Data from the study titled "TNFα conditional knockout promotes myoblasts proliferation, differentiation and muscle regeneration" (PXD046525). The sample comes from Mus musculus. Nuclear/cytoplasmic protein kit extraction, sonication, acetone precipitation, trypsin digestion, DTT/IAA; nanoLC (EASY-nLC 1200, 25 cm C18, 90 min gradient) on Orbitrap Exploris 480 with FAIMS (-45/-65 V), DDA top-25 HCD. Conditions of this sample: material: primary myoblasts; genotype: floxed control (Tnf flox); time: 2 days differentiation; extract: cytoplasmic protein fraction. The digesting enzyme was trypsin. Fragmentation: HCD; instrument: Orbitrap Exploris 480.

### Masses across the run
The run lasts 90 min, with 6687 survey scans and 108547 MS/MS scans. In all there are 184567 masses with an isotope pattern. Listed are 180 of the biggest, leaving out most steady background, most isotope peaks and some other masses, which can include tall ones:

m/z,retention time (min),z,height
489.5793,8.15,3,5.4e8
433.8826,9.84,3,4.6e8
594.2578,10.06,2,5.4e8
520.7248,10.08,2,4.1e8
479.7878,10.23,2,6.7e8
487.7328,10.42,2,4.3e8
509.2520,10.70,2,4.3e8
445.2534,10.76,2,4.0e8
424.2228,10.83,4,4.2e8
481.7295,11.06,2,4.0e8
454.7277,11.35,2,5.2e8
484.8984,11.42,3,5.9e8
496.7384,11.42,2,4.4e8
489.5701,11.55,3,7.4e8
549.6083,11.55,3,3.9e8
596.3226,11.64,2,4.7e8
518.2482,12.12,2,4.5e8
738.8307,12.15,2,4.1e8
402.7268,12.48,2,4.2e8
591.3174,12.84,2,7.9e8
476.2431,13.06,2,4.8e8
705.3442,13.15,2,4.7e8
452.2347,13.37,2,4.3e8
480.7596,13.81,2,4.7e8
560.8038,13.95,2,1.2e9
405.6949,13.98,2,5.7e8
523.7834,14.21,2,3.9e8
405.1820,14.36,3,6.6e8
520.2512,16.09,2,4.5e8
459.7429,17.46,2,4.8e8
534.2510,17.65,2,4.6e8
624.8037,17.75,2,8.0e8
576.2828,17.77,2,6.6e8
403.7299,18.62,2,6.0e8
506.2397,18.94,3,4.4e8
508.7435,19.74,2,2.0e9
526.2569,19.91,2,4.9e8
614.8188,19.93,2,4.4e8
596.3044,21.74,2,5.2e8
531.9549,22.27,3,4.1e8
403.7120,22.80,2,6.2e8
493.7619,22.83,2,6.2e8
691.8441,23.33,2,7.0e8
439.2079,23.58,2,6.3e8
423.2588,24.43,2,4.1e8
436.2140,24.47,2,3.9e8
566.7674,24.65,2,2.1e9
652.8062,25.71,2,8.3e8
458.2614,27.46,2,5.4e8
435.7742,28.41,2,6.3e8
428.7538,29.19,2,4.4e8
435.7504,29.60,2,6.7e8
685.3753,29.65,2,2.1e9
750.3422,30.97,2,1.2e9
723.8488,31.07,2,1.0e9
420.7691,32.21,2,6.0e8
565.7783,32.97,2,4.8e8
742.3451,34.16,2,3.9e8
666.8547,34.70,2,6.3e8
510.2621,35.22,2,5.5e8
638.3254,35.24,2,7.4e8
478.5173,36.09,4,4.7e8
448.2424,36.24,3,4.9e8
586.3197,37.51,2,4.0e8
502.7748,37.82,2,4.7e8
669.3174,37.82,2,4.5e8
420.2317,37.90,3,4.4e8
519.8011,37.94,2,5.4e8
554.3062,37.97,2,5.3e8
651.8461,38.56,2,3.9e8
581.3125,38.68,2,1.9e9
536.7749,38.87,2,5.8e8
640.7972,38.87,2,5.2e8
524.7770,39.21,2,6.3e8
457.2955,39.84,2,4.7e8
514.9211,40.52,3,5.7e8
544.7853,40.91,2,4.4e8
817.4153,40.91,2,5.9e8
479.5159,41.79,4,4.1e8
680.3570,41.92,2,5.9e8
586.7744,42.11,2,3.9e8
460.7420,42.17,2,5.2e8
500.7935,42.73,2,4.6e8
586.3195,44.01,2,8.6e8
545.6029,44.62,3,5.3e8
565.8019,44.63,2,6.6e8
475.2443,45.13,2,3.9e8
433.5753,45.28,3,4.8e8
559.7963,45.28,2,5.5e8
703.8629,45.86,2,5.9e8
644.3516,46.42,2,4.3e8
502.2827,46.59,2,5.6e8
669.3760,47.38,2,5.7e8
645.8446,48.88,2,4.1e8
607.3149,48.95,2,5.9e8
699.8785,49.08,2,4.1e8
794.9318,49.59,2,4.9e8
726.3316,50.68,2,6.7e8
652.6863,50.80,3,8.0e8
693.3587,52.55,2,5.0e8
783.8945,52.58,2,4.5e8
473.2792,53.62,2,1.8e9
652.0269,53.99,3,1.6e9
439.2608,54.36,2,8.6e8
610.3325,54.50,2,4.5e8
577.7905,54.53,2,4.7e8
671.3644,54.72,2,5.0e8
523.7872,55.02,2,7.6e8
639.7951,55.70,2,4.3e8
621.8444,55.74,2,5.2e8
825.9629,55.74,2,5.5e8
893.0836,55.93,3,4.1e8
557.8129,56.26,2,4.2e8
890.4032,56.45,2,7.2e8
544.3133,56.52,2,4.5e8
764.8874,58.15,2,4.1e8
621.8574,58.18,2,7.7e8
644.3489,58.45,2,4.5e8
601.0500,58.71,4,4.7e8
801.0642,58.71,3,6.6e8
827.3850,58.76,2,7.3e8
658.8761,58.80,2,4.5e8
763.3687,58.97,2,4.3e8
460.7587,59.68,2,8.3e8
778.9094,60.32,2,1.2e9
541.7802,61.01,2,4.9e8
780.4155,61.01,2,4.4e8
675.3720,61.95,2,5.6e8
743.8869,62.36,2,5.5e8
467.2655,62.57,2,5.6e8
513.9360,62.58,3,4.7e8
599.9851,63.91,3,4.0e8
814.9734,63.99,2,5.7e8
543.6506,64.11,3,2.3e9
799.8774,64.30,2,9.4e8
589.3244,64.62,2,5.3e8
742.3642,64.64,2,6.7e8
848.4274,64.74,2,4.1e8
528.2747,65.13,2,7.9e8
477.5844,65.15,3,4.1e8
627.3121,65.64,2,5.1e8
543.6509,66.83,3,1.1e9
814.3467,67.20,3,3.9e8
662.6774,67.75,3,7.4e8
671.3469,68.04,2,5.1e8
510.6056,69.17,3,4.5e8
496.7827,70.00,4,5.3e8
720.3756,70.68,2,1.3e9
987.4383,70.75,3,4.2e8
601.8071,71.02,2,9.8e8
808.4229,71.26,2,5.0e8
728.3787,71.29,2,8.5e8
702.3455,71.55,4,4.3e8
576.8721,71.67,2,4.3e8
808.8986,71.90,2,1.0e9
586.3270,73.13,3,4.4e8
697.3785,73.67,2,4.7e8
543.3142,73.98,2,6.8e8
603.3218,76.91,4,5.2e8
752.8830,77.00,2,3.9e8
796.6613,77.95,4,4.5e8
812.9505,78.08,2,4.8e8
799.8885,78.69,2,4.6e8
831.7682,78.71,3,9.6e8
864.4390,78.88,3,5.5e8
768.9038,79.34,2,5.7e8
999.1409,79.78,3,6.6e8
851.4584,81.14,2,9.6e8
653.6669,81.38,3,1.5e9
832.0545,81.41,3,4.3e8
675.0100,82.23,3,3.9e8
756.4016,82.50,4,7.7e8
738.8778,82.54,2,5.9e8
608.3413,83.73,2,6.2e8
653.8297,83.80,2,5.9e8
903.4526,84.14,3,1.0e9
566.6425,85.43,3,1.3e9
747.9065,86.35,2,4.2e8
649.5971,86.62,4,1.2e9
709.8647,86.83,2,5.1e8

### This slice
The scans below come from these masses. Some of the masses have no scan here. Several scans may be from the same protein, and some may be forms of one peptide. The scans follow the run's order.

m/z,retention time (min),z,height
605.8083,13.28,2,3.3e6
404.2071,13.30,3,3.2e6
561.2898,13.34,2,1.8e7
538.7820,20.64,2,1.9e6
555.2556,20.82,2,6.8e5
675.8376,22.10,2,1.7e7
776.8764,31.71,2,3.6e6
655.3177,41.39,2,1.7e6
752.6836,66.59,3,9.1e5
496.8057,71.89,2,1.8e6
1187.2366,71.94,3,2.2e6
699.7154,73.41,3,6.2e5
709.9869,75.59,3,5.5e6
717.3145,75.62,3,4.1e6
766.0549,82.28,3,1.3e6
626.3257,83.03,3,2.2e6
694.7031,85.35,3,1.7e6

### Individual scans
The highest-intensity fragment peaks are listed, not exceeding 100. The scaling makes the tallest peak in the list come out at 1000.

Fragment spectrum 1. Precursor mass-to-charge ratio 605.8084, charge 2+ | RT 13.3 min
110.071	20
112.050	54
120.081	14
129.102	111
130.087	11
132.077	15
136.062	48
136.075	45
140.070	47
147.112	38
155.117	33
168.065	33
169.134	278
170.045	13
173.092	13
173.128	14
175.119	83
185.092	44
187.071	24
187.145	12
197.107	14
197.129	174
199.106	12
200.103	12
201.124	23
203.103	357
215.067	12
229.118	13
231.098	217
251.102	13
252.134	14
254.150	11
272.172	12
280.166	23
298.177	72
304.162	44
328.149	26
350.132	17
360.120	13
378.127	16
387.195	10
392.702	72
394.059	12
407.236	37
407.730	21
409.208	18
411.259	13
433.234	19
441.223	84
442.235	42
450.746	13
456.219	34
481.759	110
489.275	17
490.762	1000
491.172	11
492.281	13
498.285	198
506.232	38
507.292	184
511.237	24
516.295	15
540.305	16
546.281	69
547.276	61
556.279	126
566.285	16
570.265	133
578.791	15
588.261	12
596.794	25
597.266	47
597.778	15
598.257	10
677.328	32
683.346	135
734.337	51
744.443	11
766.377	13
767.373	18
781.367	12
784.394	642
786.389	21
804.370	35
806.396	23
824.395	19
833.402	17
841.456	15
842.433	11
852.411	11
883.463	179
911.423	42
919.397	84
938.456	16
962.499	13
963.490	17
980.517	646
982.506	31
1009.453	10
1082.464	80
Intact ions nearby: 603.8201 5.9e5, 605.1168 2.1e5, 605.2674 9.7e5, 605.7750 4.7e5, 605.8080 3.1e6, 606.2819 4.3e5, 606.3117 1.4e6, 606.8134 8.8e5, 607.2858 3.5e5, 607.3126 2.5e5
Fragment assignments:
110.071 → immonium H
169.134 → int PV-CO
173.128 → int VT-CO
175.119 → y1
197.129 → int PV
201.124 → int VT
203.103 → a2
231.098 → b2
280.166 → int PVT-H2O
298.177 → int PVT
304.162 → y2
328.149 → b3
392.702 → y6 2+
409.208 → b4-H2O
411.259 → int PVTL
433.234 → y7-H2O 2+
441.223 → y3
442.235 → y7 2+
481.759 → y8-H2O 2+
490.762 → y8 2+
540.305 → int PVTLE
546.281 → y9-H2O 2+
570.265 → y4
683.346 → y5
766.377 → y6-H2O
767.373 → y6-NH3
784.394 → y6
883.463 → y7
962.499 → y8-H2O
963.490 → y8-NH3
980.517 → y8
Putative peptide: TEPVTLEHER [high, 99%]
From: Lysophosphatidylserine lipase ABHD12 (Abhd12, Q99LR1)

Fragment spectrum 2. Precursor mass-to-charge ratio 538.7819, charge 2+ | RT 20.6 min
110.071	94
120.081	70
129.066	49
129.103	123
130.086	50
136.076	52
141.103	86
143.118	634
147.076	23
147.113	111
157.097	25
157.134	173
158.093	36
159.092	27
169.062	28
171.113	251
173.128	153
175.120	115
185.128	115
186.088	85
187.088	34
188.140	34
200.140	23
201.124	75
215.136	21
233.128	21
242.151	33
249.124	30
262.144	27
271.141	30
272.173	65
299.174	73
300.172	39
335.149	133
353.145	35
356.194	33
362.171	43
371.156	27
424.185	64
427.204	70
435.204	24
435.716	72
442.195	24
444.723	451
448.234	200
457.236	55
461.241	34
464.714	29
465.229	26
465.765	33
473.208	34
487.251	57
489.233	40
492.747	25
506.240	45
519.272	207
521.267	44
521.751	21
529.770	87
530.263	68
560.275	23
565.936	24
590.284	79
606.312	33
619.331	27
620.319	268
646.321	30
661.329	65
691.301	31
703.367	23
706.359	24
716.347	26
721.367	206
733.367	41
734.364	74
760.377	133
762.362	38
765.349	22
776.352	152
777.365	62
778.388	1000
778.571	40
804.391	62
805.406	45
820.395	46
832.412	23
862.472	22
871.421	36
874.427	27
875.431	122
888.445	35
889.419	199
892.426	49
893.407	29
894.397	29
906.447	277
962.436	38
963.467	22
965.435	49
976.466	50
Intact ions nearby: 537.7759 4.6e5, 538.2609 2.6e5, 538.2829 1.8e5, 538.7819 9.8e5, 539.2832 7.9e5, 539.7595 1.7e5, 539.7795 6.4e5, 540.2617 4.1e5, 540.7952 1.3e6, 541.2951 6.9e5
Fragment assignments:
143.118 → a2
157.134 → int AL-CO
158.093 → y1-NH3
171.113 → b2
175.120 → y1
185.128 → int AL
186.088 → int QG
242.151 → int LQ
299.174 → b3
335.149 → y2
356.194 → b4
444.723 → y8-H2O 2+
448.234 → y3
519.272 → y4
529.770 → prec-H2O 2+
530.263 → prec-NH3 2+
620.319 → y5
721.367 → y6
760.377 → y7-H2O
778.388 → y7
888.445 → y8-H2O
889.419 → y8-NH3
906.447 → y8
Putative peptide: GLQGTTALC(+57.02)R [high, 99%]
From: Methyltransferase HEMK2 (Hemk2, Q6SKR2)

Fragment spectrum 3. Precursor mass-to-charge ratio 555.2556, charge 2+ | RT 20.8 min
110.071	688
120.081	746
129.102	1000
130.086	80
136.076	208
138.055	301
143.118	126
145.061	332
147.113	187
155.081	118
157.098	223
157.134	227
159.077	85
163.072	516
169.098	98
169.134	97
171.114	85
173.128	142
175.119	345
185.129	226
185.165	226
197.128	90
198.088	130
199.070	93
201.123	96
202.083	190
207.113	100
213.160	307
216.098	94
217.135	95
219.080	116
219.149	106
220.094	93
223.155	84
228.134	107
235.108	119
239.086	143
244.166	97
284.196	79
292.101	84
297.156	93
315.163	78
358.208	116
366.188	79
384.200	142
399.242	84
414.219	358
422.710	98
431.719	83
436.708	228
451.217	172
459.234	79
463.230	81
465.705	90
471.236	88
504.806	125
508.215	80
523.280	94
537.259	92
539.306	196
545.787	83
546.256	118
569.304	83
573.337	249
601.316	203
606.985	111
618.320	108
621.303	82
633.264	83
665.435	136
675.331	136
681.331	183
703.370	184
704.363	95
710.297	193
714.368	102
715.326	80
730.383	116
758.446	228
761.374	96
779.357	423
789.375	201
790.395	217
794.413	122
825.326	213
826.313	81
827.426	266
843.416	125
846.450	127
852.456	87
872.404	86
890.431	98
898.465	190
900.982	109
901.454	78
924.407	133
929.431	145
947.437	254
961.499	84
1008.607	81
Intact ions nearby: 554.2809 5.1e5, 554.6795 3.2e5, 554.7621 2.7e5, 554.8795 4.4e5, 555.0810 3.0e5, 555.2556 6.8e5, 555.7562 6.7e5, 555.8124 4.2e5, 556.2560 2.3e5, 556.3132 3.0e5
Fragment assignments: -
Putative peptide: no confident match

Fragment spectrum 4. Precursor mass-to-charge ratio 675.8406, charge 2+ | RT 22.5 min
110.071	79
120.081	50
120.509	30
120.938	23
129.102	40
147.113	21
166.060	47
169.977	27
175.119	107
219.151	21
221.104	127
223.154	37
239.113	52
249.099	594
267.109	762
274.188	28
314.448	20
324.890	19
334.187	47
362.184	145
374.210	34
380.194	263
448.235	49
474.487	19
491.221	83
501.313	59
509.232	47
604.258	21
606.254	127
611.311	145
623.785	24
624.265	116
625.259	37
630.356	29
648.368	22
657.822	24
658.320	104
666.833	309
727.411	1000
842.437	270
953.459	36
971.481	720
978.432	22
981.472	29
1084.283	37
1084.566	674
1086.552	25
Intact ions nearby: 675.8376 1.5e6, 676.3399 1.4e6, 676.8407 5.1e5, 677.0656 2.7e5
Fragment assignments:
110.071 → immonium H
175.119 → y1
239.113 → a2
249.099 → b2-H2O
267.109 → b2
274.188 → y2
362.184 → b3-H2O
380.194 → b3
491.221 → b4-H2O
501.313 → y4
509.232 → b4
606.254 → b5-H2O
611.311 → y10 2+
624.265 → b5
630.356 → y5
666.833 → prec-H2O 2+
727.411 → y6
842.437 → y7
953.459 → y8-H2O
971.481 → y8
1084.566 → y9
Putative peptide: EHIEDPEQVVR [high, 99%]
From: Deoxyhypusine hydroxylase (Dohh, Q99LN9)

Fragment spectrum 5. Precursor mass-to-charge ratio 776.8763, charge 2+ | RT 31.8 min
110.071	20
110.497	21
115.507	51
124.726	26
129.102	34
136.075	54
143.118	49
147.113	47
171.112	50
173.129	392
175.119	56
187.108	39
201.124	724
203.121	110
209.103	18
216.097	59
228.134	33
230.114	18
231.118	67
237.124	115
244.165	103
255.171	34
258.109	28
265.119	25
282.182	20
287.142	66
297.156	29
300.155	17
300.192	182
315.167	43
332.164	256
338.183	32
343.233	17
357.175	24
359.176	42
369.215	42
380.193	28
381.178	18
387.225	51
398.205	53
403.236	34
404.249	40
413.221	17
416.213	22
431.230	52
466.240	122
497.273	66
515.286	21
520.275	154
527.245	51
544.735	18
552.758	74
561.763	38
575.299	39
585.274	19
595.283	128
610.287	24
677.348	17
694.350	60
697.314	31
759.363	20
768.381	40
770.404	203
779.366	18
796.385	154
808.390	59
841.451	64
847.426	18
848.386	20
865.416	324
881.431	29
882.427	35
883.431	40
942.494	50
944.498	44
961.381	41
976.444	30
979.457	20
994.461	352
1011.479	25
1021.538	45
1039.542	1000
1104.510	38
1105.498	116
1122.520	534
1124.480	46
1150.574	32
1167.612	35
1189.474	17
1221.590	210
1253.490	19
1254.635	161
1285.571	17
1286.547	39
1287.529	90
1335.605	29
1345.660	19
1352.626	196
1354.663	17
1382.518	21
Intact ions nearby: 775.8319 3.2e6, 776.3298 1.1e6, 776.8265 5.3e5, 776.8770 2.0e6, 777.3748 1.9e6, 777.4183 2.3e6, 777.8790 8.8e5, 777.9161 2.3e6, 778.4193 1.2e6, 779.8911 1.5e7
Fragment assignments:
136.075 → immonium Y
173.129 → a2
175.119 → y1
201.124 → b2
203.121 → int VM-CO
228.134 → int VQ
230.114 → int QE-CO
231.118 → int VM
258.109 → int QE
332.164 → b3
338.183 → y2
357.175 → int VQE
359.176 → int MVQ
403.236 → a4
413.221 → b4-H2O
431.230 → b4
466.240 → y4
552.758 → y10-H2O 2+
561.763 → y10 2+
595.283 → y5
694.350 → y6
808.390 → y7
848.386 → y8-NH3
865.416 → y8
976.444 → y9-H2O
994.461 → y9
1104.510 → y10-H2O
1105.498 → y10-NH3
1122.520 → y10
1221.590 → y11
1335.605 → y12-NH3
1352.626 → y12
Putative peptide: TVMVQEGNVEGAYR [high, 99%]
From: Small ribosomal subunit protein bS21m (Mrps21, P58059)
Probable second peptide in the scan: SLVSQPTAPNSEVPK (2+, m/z 777.42): y1 147.113, y2 244.165, b3 300.192, y3 343.233, b4 387.225, b5 515.286, y7 770.404, y9 942.494, y10 1039.542, y12 1254.635

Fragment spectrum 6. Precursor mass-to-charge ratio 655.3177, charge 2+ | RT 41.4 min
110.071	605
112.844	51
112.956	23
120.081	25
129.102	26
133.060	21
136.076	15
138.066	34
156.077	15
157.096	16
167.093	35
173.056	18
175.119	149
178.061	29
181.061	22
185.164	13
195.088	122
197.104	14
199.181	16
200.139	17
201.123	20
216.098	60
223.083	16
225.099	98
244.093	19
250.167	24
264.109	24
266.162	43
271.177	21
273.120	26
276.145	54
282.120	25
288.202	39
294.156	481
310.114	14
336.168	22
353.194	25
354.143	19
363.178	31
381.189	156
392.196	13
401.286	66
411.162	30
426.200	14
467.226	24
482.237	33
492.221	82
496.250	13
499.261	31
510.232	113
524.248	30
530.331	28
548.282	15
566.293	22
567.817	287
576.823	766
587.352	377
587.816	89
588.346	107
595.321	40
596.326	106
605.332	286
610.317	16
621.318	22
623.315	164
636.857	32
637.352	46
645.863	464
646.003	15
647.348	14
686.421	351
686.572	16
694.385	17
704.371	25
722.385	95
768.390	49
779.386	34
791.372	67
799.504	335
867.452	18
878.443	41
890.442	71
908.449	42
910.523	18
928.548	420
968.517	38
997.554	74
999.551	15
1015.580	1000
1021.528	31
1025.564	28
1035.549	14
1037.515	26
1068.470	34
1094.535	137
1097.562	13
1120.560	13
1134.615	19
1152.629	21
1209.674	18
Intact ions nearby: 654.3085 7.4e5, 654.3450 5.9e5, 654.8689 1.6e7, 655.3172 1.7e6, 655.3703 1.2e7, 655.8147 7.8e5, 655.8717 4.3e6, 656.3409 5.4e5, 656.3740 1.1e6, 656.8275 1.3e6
Fragment assignments:
120.081 → immonium F
175.119 → y1
216.098 → b2
271.177 → y2-NH3
273.120 → b3
288.202 → y2
548.282 → y4
791.372 → y6
890.442 → y7
1037.515 → y8
1094.535 → y9
Putative peptide: SQGFVNEEMIR [low, 55%]
From: NADH-cytochrome b5 reductase 3 (Cyb5r3, Q9DCN2), if the peptide is right

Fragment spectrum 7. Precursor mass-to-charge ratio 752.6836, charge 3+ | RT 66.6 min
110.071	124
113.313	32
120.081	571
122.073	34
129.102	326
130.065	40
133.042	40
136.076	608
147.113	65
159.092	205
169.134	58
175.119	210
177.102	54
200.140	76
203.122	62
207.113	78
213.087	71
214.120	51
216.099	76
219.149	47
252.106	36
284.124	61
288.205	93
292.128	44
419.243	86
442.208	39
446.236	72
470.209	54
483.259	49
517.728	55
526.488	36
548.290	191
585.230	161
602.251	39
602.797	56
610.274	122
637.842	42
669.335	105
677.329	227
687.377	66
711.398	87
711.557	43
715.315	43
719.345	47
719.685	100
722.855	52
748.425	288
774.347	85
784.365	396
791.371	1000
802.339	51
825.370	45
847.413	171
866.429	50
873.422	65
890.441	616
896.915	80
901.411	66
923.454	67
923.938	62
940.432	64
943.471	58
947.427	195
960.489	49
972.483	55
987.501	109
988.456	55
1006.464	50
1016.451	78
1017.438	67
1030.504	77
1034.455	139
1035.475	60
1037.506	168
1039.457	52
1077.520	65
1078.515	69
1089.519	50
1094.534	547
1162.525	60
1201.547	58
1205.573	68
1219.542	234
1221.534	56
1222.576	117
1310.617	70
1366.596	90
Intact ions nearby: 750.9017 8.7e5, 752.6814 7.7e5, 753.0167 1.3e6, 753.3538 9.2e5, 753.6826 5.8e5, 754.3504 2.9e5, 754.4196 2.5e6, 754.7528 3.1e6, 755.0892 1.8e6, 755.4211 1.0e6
Fragment assignments:
120.081 → immonium F
136.076 → immonium Y
159.092 → immonium W
175.119 → y1
200.140 → b2
213.087 → int PD
214.120 → int VN
216.099 → int SQ
284.124 → int APD
288.205 → y2
419.243 → y3
483.259 → b5
517.728 → b9 2+
548.290 → y4
585.230 → int PDAWD
602.797 → y10-H2O 2+
610.274 → b11 2+
669.335 → b6
677.329 → y5
774.347 → y6-NH3
784.365 → b7
791.371 → y6
873.422 → y7-NH3
890.441 → y7
947.427 → b8
1006.464 → a9
1016.451 → b9-H2O
1017.438 → b9-NH3
1034.455 → b9
1037.506 → y8
1077.520 → y9-NH3
1078.515 → y9-NH3 isotope
1094.534 → y9
1162.525 → b10
1201.547 → b11-H2O
1205.573 → y10-NH3
1219.542 → b11
1222.576 → y10
1366.596 → b12
Putative peptide: KAPDAWDYSQGFVNEEMIR [high, 99%]
From: NADH-cytochrome b5 reductase 3 (Cyb5r3, Q9DCN2)

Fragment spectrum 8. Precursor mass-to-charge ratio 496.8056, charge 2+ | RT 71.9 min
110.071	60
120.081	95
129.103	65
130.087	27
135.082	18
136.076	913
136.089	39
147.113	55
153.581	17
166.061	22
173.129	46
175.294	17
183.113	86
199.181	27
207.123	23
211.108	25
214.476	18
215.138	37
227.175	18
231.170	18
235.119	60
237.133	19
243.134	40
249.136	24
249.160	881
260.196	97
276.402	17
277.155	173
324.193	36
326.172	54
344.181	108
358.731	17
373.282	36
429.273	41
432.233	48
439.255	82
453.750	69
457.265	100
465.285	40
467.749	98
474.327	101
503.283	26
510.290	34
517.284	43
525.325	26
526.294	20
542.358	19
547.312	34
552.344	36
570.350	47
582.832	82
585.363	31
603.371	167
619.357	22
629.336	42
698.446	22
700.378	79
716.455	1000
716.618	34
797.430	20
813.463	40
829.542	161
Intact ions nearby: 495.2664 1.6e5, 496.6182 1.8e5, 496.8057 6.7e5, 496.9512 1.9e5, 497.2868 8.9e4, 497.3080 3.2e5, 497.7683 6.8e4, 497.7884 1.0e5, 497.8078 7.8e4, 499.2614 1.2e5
Fragment assignments:
129.103 → y1-H2O
130.087 → y1-NH3
136.076 → immonium Y
147.113 → y1
199.181 → int IL-CO
215.138 → int TL
227.175 → int IL
243.134 → int LE
249.160 → a2
260.196 → y2
277.155 → b2
326.172 → int LET-H2O
344.181 → int LET
358.731 → y6 2+
373.282 → y3
457.265 → int ILET
474.327 → y4
585.363 → y5-H2O
603.371 → y5
698.446 → y6-H2O
716.455 → y6
829.542 → y7
Putative peptide: YILETLLK [high, 99%]
From: Aspartate--tRNA ligase, mitochondrial (Dars2, Q8BIP0)

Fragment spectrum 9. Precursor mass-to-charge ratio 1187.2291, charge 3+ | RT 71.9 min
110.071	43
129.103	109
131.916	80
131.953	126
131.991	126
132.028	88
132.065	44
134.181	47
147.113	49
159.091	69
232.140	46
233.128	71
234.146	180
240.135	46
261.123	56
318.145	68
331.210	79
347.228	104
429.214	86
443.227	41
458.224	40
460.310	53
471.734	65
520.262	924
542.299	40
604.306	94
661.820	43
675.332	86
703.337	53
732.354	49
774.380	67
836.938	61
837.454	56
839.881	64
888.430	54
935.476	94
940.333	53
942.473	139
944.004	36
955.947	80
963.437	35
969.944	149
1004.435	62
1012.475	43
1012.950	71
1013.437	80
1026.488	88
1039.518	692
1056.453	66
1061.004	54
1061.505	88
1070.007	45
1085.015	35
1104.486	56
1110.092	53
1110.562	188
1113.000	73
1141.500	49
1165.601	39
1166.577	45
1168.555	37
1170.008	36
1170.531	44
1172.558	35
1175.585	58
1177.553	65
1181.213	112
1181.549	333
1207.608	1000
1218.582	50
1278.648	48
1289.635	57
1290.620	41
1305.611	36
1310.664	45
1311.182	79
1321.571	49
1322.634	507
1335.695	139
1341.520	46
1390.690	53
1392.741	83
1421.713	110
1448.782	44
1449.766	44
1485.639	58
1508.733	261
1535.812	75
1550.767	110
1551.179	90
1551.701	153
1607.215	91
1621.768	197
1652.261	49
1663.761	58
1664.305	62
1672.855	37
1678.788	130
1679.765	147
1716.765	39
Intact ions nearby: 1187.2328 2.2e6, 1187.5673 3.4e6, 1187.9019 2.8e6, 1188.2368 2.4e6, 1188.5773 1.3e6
Fragment assignments:
110.071 → immonium H
159.091 → immonium W
232.140 → y2
233.128 → int PY-CO
240.135 → int PAA
261.123 → int PY
318.145 → int GPY
331.210 → y3
429.214 → b3
471.734 → y9 2+
520.262 → y10 2+
542.299 → b4
604.306 → y12 2+
661.820 → y13 2+
675.332 → int PYLSVD
703.337 → y6
774.380 → y7
839.881 → b15 2+
888.430 → b16 2+
935.476 → b7
942.473 → y9
969.944 → b17 2+
1026.488 → b18 2+
1039.518 → y10
1061.004 → b19-H2O 2+
1061.505 → b19-NH3 2+
1070.007 → b19 2+
1110.562 → y11
1168.555 → b21-NH3 2+
1181.213 → prec-H2O 3+
1181.549 → prec-NH3 3+
1207.608 → y12
1218.582 → b10
1289.635 → b11
1305.611 → y13-NH3
1322.634 → y13
1390.690 → b12
1421.713 → y14
1508.733 → y15
1621.768 → b14
1678.788 → b15
Putative peptide: LEWLQQHPGEATC(+57.02)AGPYLSVDPAPPAAEQDVGR [fairly high, 90%]
From: Deoxyhypusine hydroxylase (Dohh, Q99LN9)
Probable second peptide in the scan: KEC(+57.02)ENC(+57.02)DC(+57.02)LQGFQLTHSLGGGTGSGMGTLLISK (3+, m/z 1185.88): y1 147.113, y2 234.146, y3 347.228, y4 460.310, y15 1335.695, y16 1448.782, y17 1535.812

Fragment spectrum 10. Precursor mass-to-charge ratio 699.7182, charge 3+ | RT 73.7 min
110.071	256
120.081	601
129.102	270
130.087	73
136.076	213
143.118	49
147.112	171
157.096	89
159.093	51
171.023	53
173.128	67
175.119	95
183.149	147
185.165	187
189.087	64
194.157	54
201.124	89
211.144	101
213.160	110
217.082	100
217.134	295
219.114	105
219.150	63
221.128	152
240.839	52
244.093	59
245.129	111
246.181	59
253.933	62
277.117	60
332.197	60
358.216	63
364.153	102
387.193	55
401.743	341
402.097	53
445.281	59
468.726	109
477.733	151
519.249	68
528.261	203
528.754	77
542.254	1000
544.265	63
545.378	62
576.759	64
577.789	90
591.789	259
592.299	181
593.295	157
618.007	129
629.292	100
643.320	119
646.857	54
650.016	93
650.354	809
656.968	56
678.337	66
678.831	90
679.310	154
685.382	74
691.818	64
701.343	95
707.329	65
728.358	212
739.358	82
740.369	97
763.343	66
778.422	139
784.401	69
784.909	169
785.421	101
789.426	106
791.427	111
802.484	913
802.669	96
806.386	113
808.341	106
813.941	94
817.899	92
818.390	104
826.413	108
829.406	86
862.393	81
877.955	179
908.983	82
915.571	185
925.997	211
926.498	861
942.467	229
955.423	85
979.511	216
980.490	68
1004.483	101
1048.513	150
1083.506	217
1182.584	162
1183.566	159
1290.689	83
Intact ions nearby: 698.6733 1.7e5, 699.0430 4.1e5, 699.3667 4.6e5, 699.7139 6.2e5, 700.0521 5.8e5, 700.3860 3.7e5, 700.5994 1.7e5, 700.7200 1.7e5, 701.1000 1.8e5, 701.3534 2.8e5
Fragment assignments:
110.071 → immonium H
120.081 → immonium F
129.102 → y1-H2O
130.087 → y1-NH3
147.112 → y1
201.124 → y2-NH3
219.114 → b2
332.197 → y3
358.216 → int PIF
401.743 → y7 2+
445.281 → y4
468.726 → b8-H2O 2+
477.733 → b8 2+
542.254 → b9 2+
591.789 → b10 2+
592.299 → b5
739.358 → b6
802.484 → y7
826.413 → b7
915.571 → y8
1083.506 → b9
1182.584 → b10
Putative peptide: FAVHHFSQEVLPIFLNAK [high, 99%]
From: Aspartate--tRNA ligase, mitochondrial (Dars2, Q8BIP0)

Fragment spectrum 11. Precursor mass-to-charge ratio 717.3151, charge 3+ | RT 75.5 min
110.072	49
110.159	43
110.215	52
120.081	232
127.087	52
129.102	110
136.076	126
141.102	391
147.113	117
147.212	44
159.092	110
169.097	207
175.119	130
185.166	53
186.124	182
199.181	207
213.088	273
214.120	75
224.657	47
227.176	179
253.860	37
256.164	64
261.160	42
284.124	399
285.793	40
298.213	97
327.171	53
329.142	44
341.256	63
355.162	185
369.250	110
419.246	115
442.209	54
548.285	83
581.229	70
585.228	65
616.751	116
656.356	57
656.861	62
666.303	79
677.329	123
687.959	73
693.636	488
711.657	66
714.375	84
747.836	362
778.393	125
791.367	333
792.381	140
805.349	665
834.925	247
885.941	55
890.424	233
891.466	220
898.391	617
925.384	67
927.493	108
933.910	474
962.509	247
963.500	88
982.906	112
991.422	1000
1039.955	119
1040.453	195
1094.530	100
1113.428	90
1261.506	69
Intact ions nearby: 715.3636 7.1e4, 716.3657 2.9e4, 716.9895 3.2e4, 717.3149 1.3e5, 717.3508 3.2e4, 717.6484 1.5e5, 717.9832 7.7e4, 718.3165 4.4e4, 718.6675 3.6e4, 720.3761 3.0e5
Fragment assignments: -
Putative peptide: unidentified

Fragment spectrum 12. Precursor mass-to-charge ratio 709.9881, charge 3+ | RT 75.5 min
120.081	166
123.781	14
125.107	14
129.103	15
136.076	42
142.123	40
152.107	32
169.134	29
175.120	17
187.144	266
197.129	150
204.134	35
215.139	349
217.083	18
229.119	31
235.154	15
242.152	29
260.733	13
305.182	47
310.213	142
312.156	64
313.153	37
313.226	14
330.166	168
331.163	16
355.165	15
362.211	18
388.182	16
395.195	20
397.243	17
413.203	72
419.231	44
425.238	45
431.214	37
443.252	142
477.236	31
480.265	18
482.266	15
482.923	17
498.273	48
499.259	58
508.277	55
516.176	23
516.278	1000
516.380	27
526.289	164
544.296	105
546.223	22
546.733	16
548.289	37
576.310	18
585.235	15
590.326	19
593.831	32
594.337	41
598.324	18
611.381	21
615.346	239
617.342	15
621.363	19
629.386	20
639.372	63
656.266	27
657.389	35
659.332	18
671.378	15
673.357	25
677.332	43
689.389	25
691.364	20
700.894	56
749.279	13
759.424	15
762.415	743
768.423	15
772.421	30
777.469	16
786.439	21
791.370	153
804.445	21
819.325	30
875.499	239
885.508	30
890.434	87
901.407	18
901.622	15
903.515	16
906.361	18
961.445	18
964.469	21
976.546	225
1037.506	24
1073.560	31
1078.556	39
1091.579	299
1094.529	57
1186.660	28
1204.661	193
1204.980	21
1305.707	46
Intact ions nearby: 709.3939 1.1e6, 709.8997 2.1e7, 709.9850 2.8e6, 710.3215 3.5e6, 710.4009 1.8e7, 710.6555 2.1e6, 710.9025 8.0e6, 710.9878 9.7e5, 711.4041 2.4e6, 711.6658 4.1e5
Against scan 7, this peptide measures about 128.09 Da lighter. The peaks in common include that scan's y1, y4, y5, y6, y7, y8 and y9. Moved by the same mass: that scan's b5 to 355.165 (b4 here), b7 to 656.266 (b6 here), b8 to 819.325 (b7 here), b9 to 906.361 (b8 here).
Fragment assignments:
120.081 → immonium F
136.076 → immonium Y
175.120 → y1
330.166 → y5-H2O 2+
355.165 → b4
548.289 → y4
656.266 → b6
677.332 → y5
791.370 → y6
819.325 → b7
890.434 → y7
906.361 → b8
1037.506 → y8
1094.529 → y9
Putative peptide: APDAWDYSQGFVNEEMIR [fairly high, 90%]
From: NADH-cytochrome b5 reductase 3 (Cyb5r3, Q9DCN2)
Probable second peptide in the scan: LTLDTIFVPNTGK (2+, m/z 709.90): y2 204.134, b2 215.139, y3 305.182, b4 443.252, y5 516.278, b5 544.296, y6 615.346, y7 762.415, b7 804.445, y8 875.499, b8 903.515, y9 976.546, y10 1091.579, y11 1204.661, y12 1305.707

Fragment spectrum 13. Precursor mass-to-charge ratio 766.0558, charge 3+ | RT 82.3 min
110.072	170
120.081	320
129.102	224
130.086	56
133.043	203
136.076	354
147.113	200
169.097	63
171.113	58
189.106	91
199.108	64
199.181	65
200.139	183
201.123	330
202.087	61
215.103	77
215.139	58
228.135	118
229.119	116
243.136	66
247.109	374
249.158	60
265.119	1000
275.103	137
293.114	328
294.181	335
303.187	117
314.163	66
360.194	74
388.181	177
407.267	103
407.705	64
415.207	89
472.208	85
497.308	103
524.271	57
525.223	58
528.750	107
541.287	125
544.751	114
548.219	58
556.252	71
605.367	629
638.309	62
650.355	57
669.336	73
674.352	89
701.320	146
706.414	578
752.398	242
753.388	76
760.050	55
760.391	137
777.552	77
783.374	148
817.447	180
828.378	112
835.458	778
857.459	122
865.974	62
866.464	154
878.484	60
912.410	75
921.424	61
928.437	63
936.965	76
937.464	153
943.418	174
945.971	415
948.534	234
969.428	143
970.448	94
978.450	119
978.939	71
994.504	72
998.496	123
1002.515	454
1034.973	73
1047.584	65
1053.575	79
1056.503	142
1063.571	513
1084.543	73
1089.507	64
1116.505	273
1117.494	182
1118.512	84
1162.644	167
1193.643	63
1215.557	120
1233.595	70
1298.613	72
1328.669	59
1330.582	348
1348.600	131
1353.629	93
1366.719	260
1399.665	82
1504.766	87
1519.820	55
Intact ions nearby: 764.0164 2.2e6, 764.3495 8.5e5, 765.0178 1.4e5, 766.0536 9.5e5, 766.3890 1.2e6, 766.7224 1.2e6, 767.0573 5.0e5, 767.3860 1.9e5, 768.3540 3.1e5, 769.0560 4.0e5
Fragment assignments:
110.072 → immonium H
120.081 → immonium F
129.102 → y1-H2O
130.086 → y1-NH3
133.043 → immonium C(cam)
136.076 → immonium Y
147.113 → y1
171.113 → int TP-CO
199.108 → int TP
200.139 → int NL-CO
201.123 → int DI-CO
215.103 → int VD
215.139 → int TL
228.135 → int NL
229.119 → int DI
243.136 → int IE
265.119 → a2
275.103 → b2-H2O
293.114 → b2
294.181 → y2
303.187 → y5 2+
407.267 → y3
525.223 → int C(+57.02)NLH
548.219 → b4-H2O
605.367 → y5
706.414 → y6
752.398 → y13 2+
760.050 → prec-H2O 3+
760.391 → prec-H2O 3+ isotope
817.447 → y7-H2O
835.458 → y7
912.410 → b7-H2O
936.965 → y16-H2O 2+
937.464 → y16-NH3 2+
945.971 → y16 2+
948.534 → y8
969.428 → b8-H2O
1002.515 → y17 2+
1063.571 → y9
1116.505 → b9-H2O
1162.644 → y10
1215.557 → b10-H2O
1330.582 → b11-H2O
1348.600 → b11
1366.719 → y12
Putative peptide: EYLC(+57.02)NLHGFVDIETPTLFK [fairly high, 90%]
From: Aspartate--tRNA ligase, mitochondrial (Dars2, Q8BIP0)

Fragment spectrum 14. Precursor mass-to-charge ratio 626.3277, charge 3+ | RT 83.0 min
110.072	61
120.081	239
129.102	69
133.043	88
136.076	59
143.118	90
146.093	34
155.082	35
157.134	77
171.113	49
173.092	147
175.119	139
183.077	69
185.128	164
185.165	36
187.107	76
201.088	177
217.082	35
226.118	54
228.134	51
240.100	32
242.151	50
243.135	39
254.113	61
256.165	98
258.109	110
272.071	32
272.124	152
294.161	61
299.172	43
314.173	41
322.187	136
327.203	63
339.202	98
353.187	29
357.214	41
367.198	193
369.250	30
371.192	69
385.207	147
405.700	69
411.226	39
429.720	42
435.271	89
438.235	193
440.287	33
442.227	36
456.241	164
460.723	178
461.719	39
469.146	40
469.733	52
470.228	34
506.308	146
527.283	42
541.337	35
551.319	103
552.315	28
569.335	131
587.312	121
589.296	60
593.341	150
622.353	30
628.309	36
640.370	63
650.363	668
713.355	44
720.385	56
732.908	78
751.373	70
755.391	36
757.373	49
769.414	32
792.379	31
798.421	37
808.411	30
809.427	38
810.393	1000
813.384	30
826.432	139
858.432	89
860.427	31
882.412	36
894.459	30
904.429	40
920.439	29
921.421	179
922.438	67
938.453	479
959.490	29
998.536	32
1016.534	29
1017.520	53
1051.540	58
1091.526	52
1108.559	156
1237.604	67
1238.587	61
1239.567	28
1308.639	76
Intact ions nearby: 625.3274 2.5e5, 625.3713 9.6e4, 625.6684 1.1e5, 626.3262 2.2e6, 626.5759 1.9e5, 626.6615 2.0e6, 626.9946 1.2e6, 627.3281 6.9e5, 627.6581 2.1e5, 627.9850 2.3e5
Fragment assignments:
120.081 → immonium F
133.043 → immonium C(cam)
143.118 → int GL-CO
157.134 → int AL-CO
171.113 → int GL
173.092 → a2
175.119 → y1
183.077 → b2-H2O
185.128 → int AL
201.088 → b2
240.100 → int AEG-H2O
242.151 → int LQ
254.113 → b3-H2O
256.165 → int AAL
258.109 → int AEG
272.124 → b3
299.172 → int GLQ
314.173 → int LAE
322.187 → y2
327.203 → int AALA
357.214 → a4
367.198 → b4-H2O
369.250 → int ALAL
371.192 → int LAEG
385.207 → b4
405.700 → y7 2+
435.271 → y3
438.235 → b5-H2O
456.241 → b5
460.723 → y8-H2O 2+
469.733 → y8 2+
506.308 → y4
541.337 → a6
551.319 → b6-H2O
569.335 → b6
593.341 → y5
622.353 → b7-H2O
640.370 → b7
650.363 → y6
769.414 → b8
792.379 → y7-H2O
808.411 → b9-H2O
810.393 → y7
826.432 → b9
920.439 → y8-H2O
921.421 → y8-NH3
938.453 → y8
1051.540 → y9
1091.526 → y10-NH3
1108.559 → y10
1237.604 → y11
1308.639 → y12
Putative peptide: EAALALAEGLQC(+57.02)GSALFR [high, 99%]
From: Deoxyhypusine hydroxylase (Dohh, Q99LN9)

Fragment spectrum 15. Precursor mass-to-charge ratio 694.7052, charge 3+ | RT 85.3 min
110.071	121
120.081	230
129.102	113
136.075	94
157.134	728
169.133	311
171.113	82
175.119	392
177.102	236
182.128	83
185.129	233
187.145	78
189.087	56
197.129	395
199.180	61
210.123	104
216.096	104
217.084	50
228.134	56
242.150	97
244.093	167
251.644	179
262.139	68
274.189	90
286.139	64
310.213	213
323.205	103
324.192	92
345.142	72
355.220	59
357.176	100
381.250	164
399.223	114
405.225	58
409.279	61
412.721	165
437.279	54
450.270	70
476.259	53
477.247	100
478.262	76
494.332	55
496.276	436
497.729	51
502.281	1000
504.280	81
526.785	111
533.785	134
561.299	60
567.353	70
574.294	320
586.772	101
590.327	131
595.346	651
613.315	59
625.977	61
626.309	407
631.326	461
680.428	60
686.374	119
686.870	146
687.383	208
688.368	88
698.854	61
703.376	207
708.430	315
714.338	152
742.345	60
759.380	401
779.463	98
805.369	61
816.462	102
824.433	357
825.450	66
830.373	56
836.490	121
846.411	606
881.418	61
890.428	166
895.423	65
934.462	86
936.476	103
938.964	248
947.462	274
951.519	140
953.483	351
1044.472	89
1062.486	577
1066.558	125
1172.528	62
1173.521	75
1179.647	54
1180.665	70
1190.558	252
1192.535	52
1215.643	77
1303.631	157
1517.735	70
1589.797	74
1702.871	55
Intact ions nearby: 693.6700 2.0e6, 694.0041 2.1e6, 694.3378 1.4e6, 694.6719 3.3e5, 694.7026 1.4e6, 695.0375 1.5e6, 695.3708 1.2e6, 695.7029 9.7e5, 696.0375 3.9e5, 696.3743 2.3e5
Fragment assignments:
157.134 → a2
175.119 → y1
185.129 → b2
251.644 → y4 2+
274.189 → y2
286.139 → int ADV
310.213 → int IPV
345.142 → int QDT
357.176 → int LQD
381.250 → b4
399.223 → int VLAD
405.225 → y3
494.332 → b5
496.276 → int PVLAD
502.281 → y4
586.772 → y10-H2O 2+
595.346 → int PVLADV
613.315 → y5-H2O
631.326 → y5
742.345 → y6-NH3
759.380 → y6
779.463 → b8
846.411 → y7
947.462 → y8
1044.472 → y9-H2O
1062.486 → y9
1172.528 → y10-H2O
1173.521 → y10-NH3
1190.558 → y10
1303.631 → y11
1517.735 → y13
Putative peptide: AIPVLADVLQDTSQEPMVR [high, 99%]
From: Deoxyhypusine hydroxylase (Dohh, Q99LN9)

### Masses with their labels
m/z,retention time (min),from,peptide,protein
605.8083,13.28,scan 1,TEPVTLEHER,Abhd12
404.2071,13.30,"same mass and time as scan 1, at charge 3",TEPVTLEHER,Abhd12
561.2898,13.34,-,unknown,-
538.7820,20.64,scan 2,GLQGTTALC(+57.02)R,Hemk2
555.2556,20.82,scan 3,unknown,-
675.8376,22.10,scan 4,EHIEDPEQVVR,Dohh
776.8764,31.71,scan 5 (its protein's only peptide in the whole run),TVMVQEGNVEGAYR,Mrps21 (rests on one peptide)
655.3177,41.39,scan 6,SQGFVNEEMIR (uncertain),"Cyb5r3, if the peptide is right"
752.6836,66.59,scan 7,KAPDAWDYSQGFVNEEMIR,Cyb5r3
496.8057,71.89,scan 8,YILETLLK,Dars2
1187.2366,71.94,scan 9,LEWLQQHPGEATC(+57.02)AGPYLSVDPAPPAAEQDVGR,Dohh
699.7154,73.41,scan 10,FAVHHFSQEVLPIFLNAK,Dars2
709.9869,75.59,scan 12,APDAWDYSQGFVNEEMIR,Cyb5r3
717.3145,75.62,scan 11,unknown,-
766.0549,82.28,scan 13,EYLC(+57.02)NLHGFVDIETPTLFK,Dars2
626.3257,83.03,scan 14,EAALALAEGLQC(+57.02)GSALFR,Dohh
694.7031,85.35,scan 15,AIPVLADVLQDTSQEPMVR,Dohh

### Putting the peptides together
- Scans 4, 9, 14 and 15: 4 peptides of Deoxyhypusine hydroxylase (Dohh, Q99LN9). These scans cover residues 70-88, 129-161, 190-207 and 261-271 of its 302 residues.
- Scans 7 and 12: 2 peptides of NADH-cytochrome b5 reductase 3 (Cyb5r3, Q9DCN2). These scans cover residues 241-259 of its 301 residues. Scan 6 may belong here too.
- Scans 8, 10 and 13: 3 peptides of Aspartate--tRNA ligase, mitochondrial (Dars2, Q8BIP0). These scans cover residues 198-216, 389-406 and 550-557 of its 653 residues.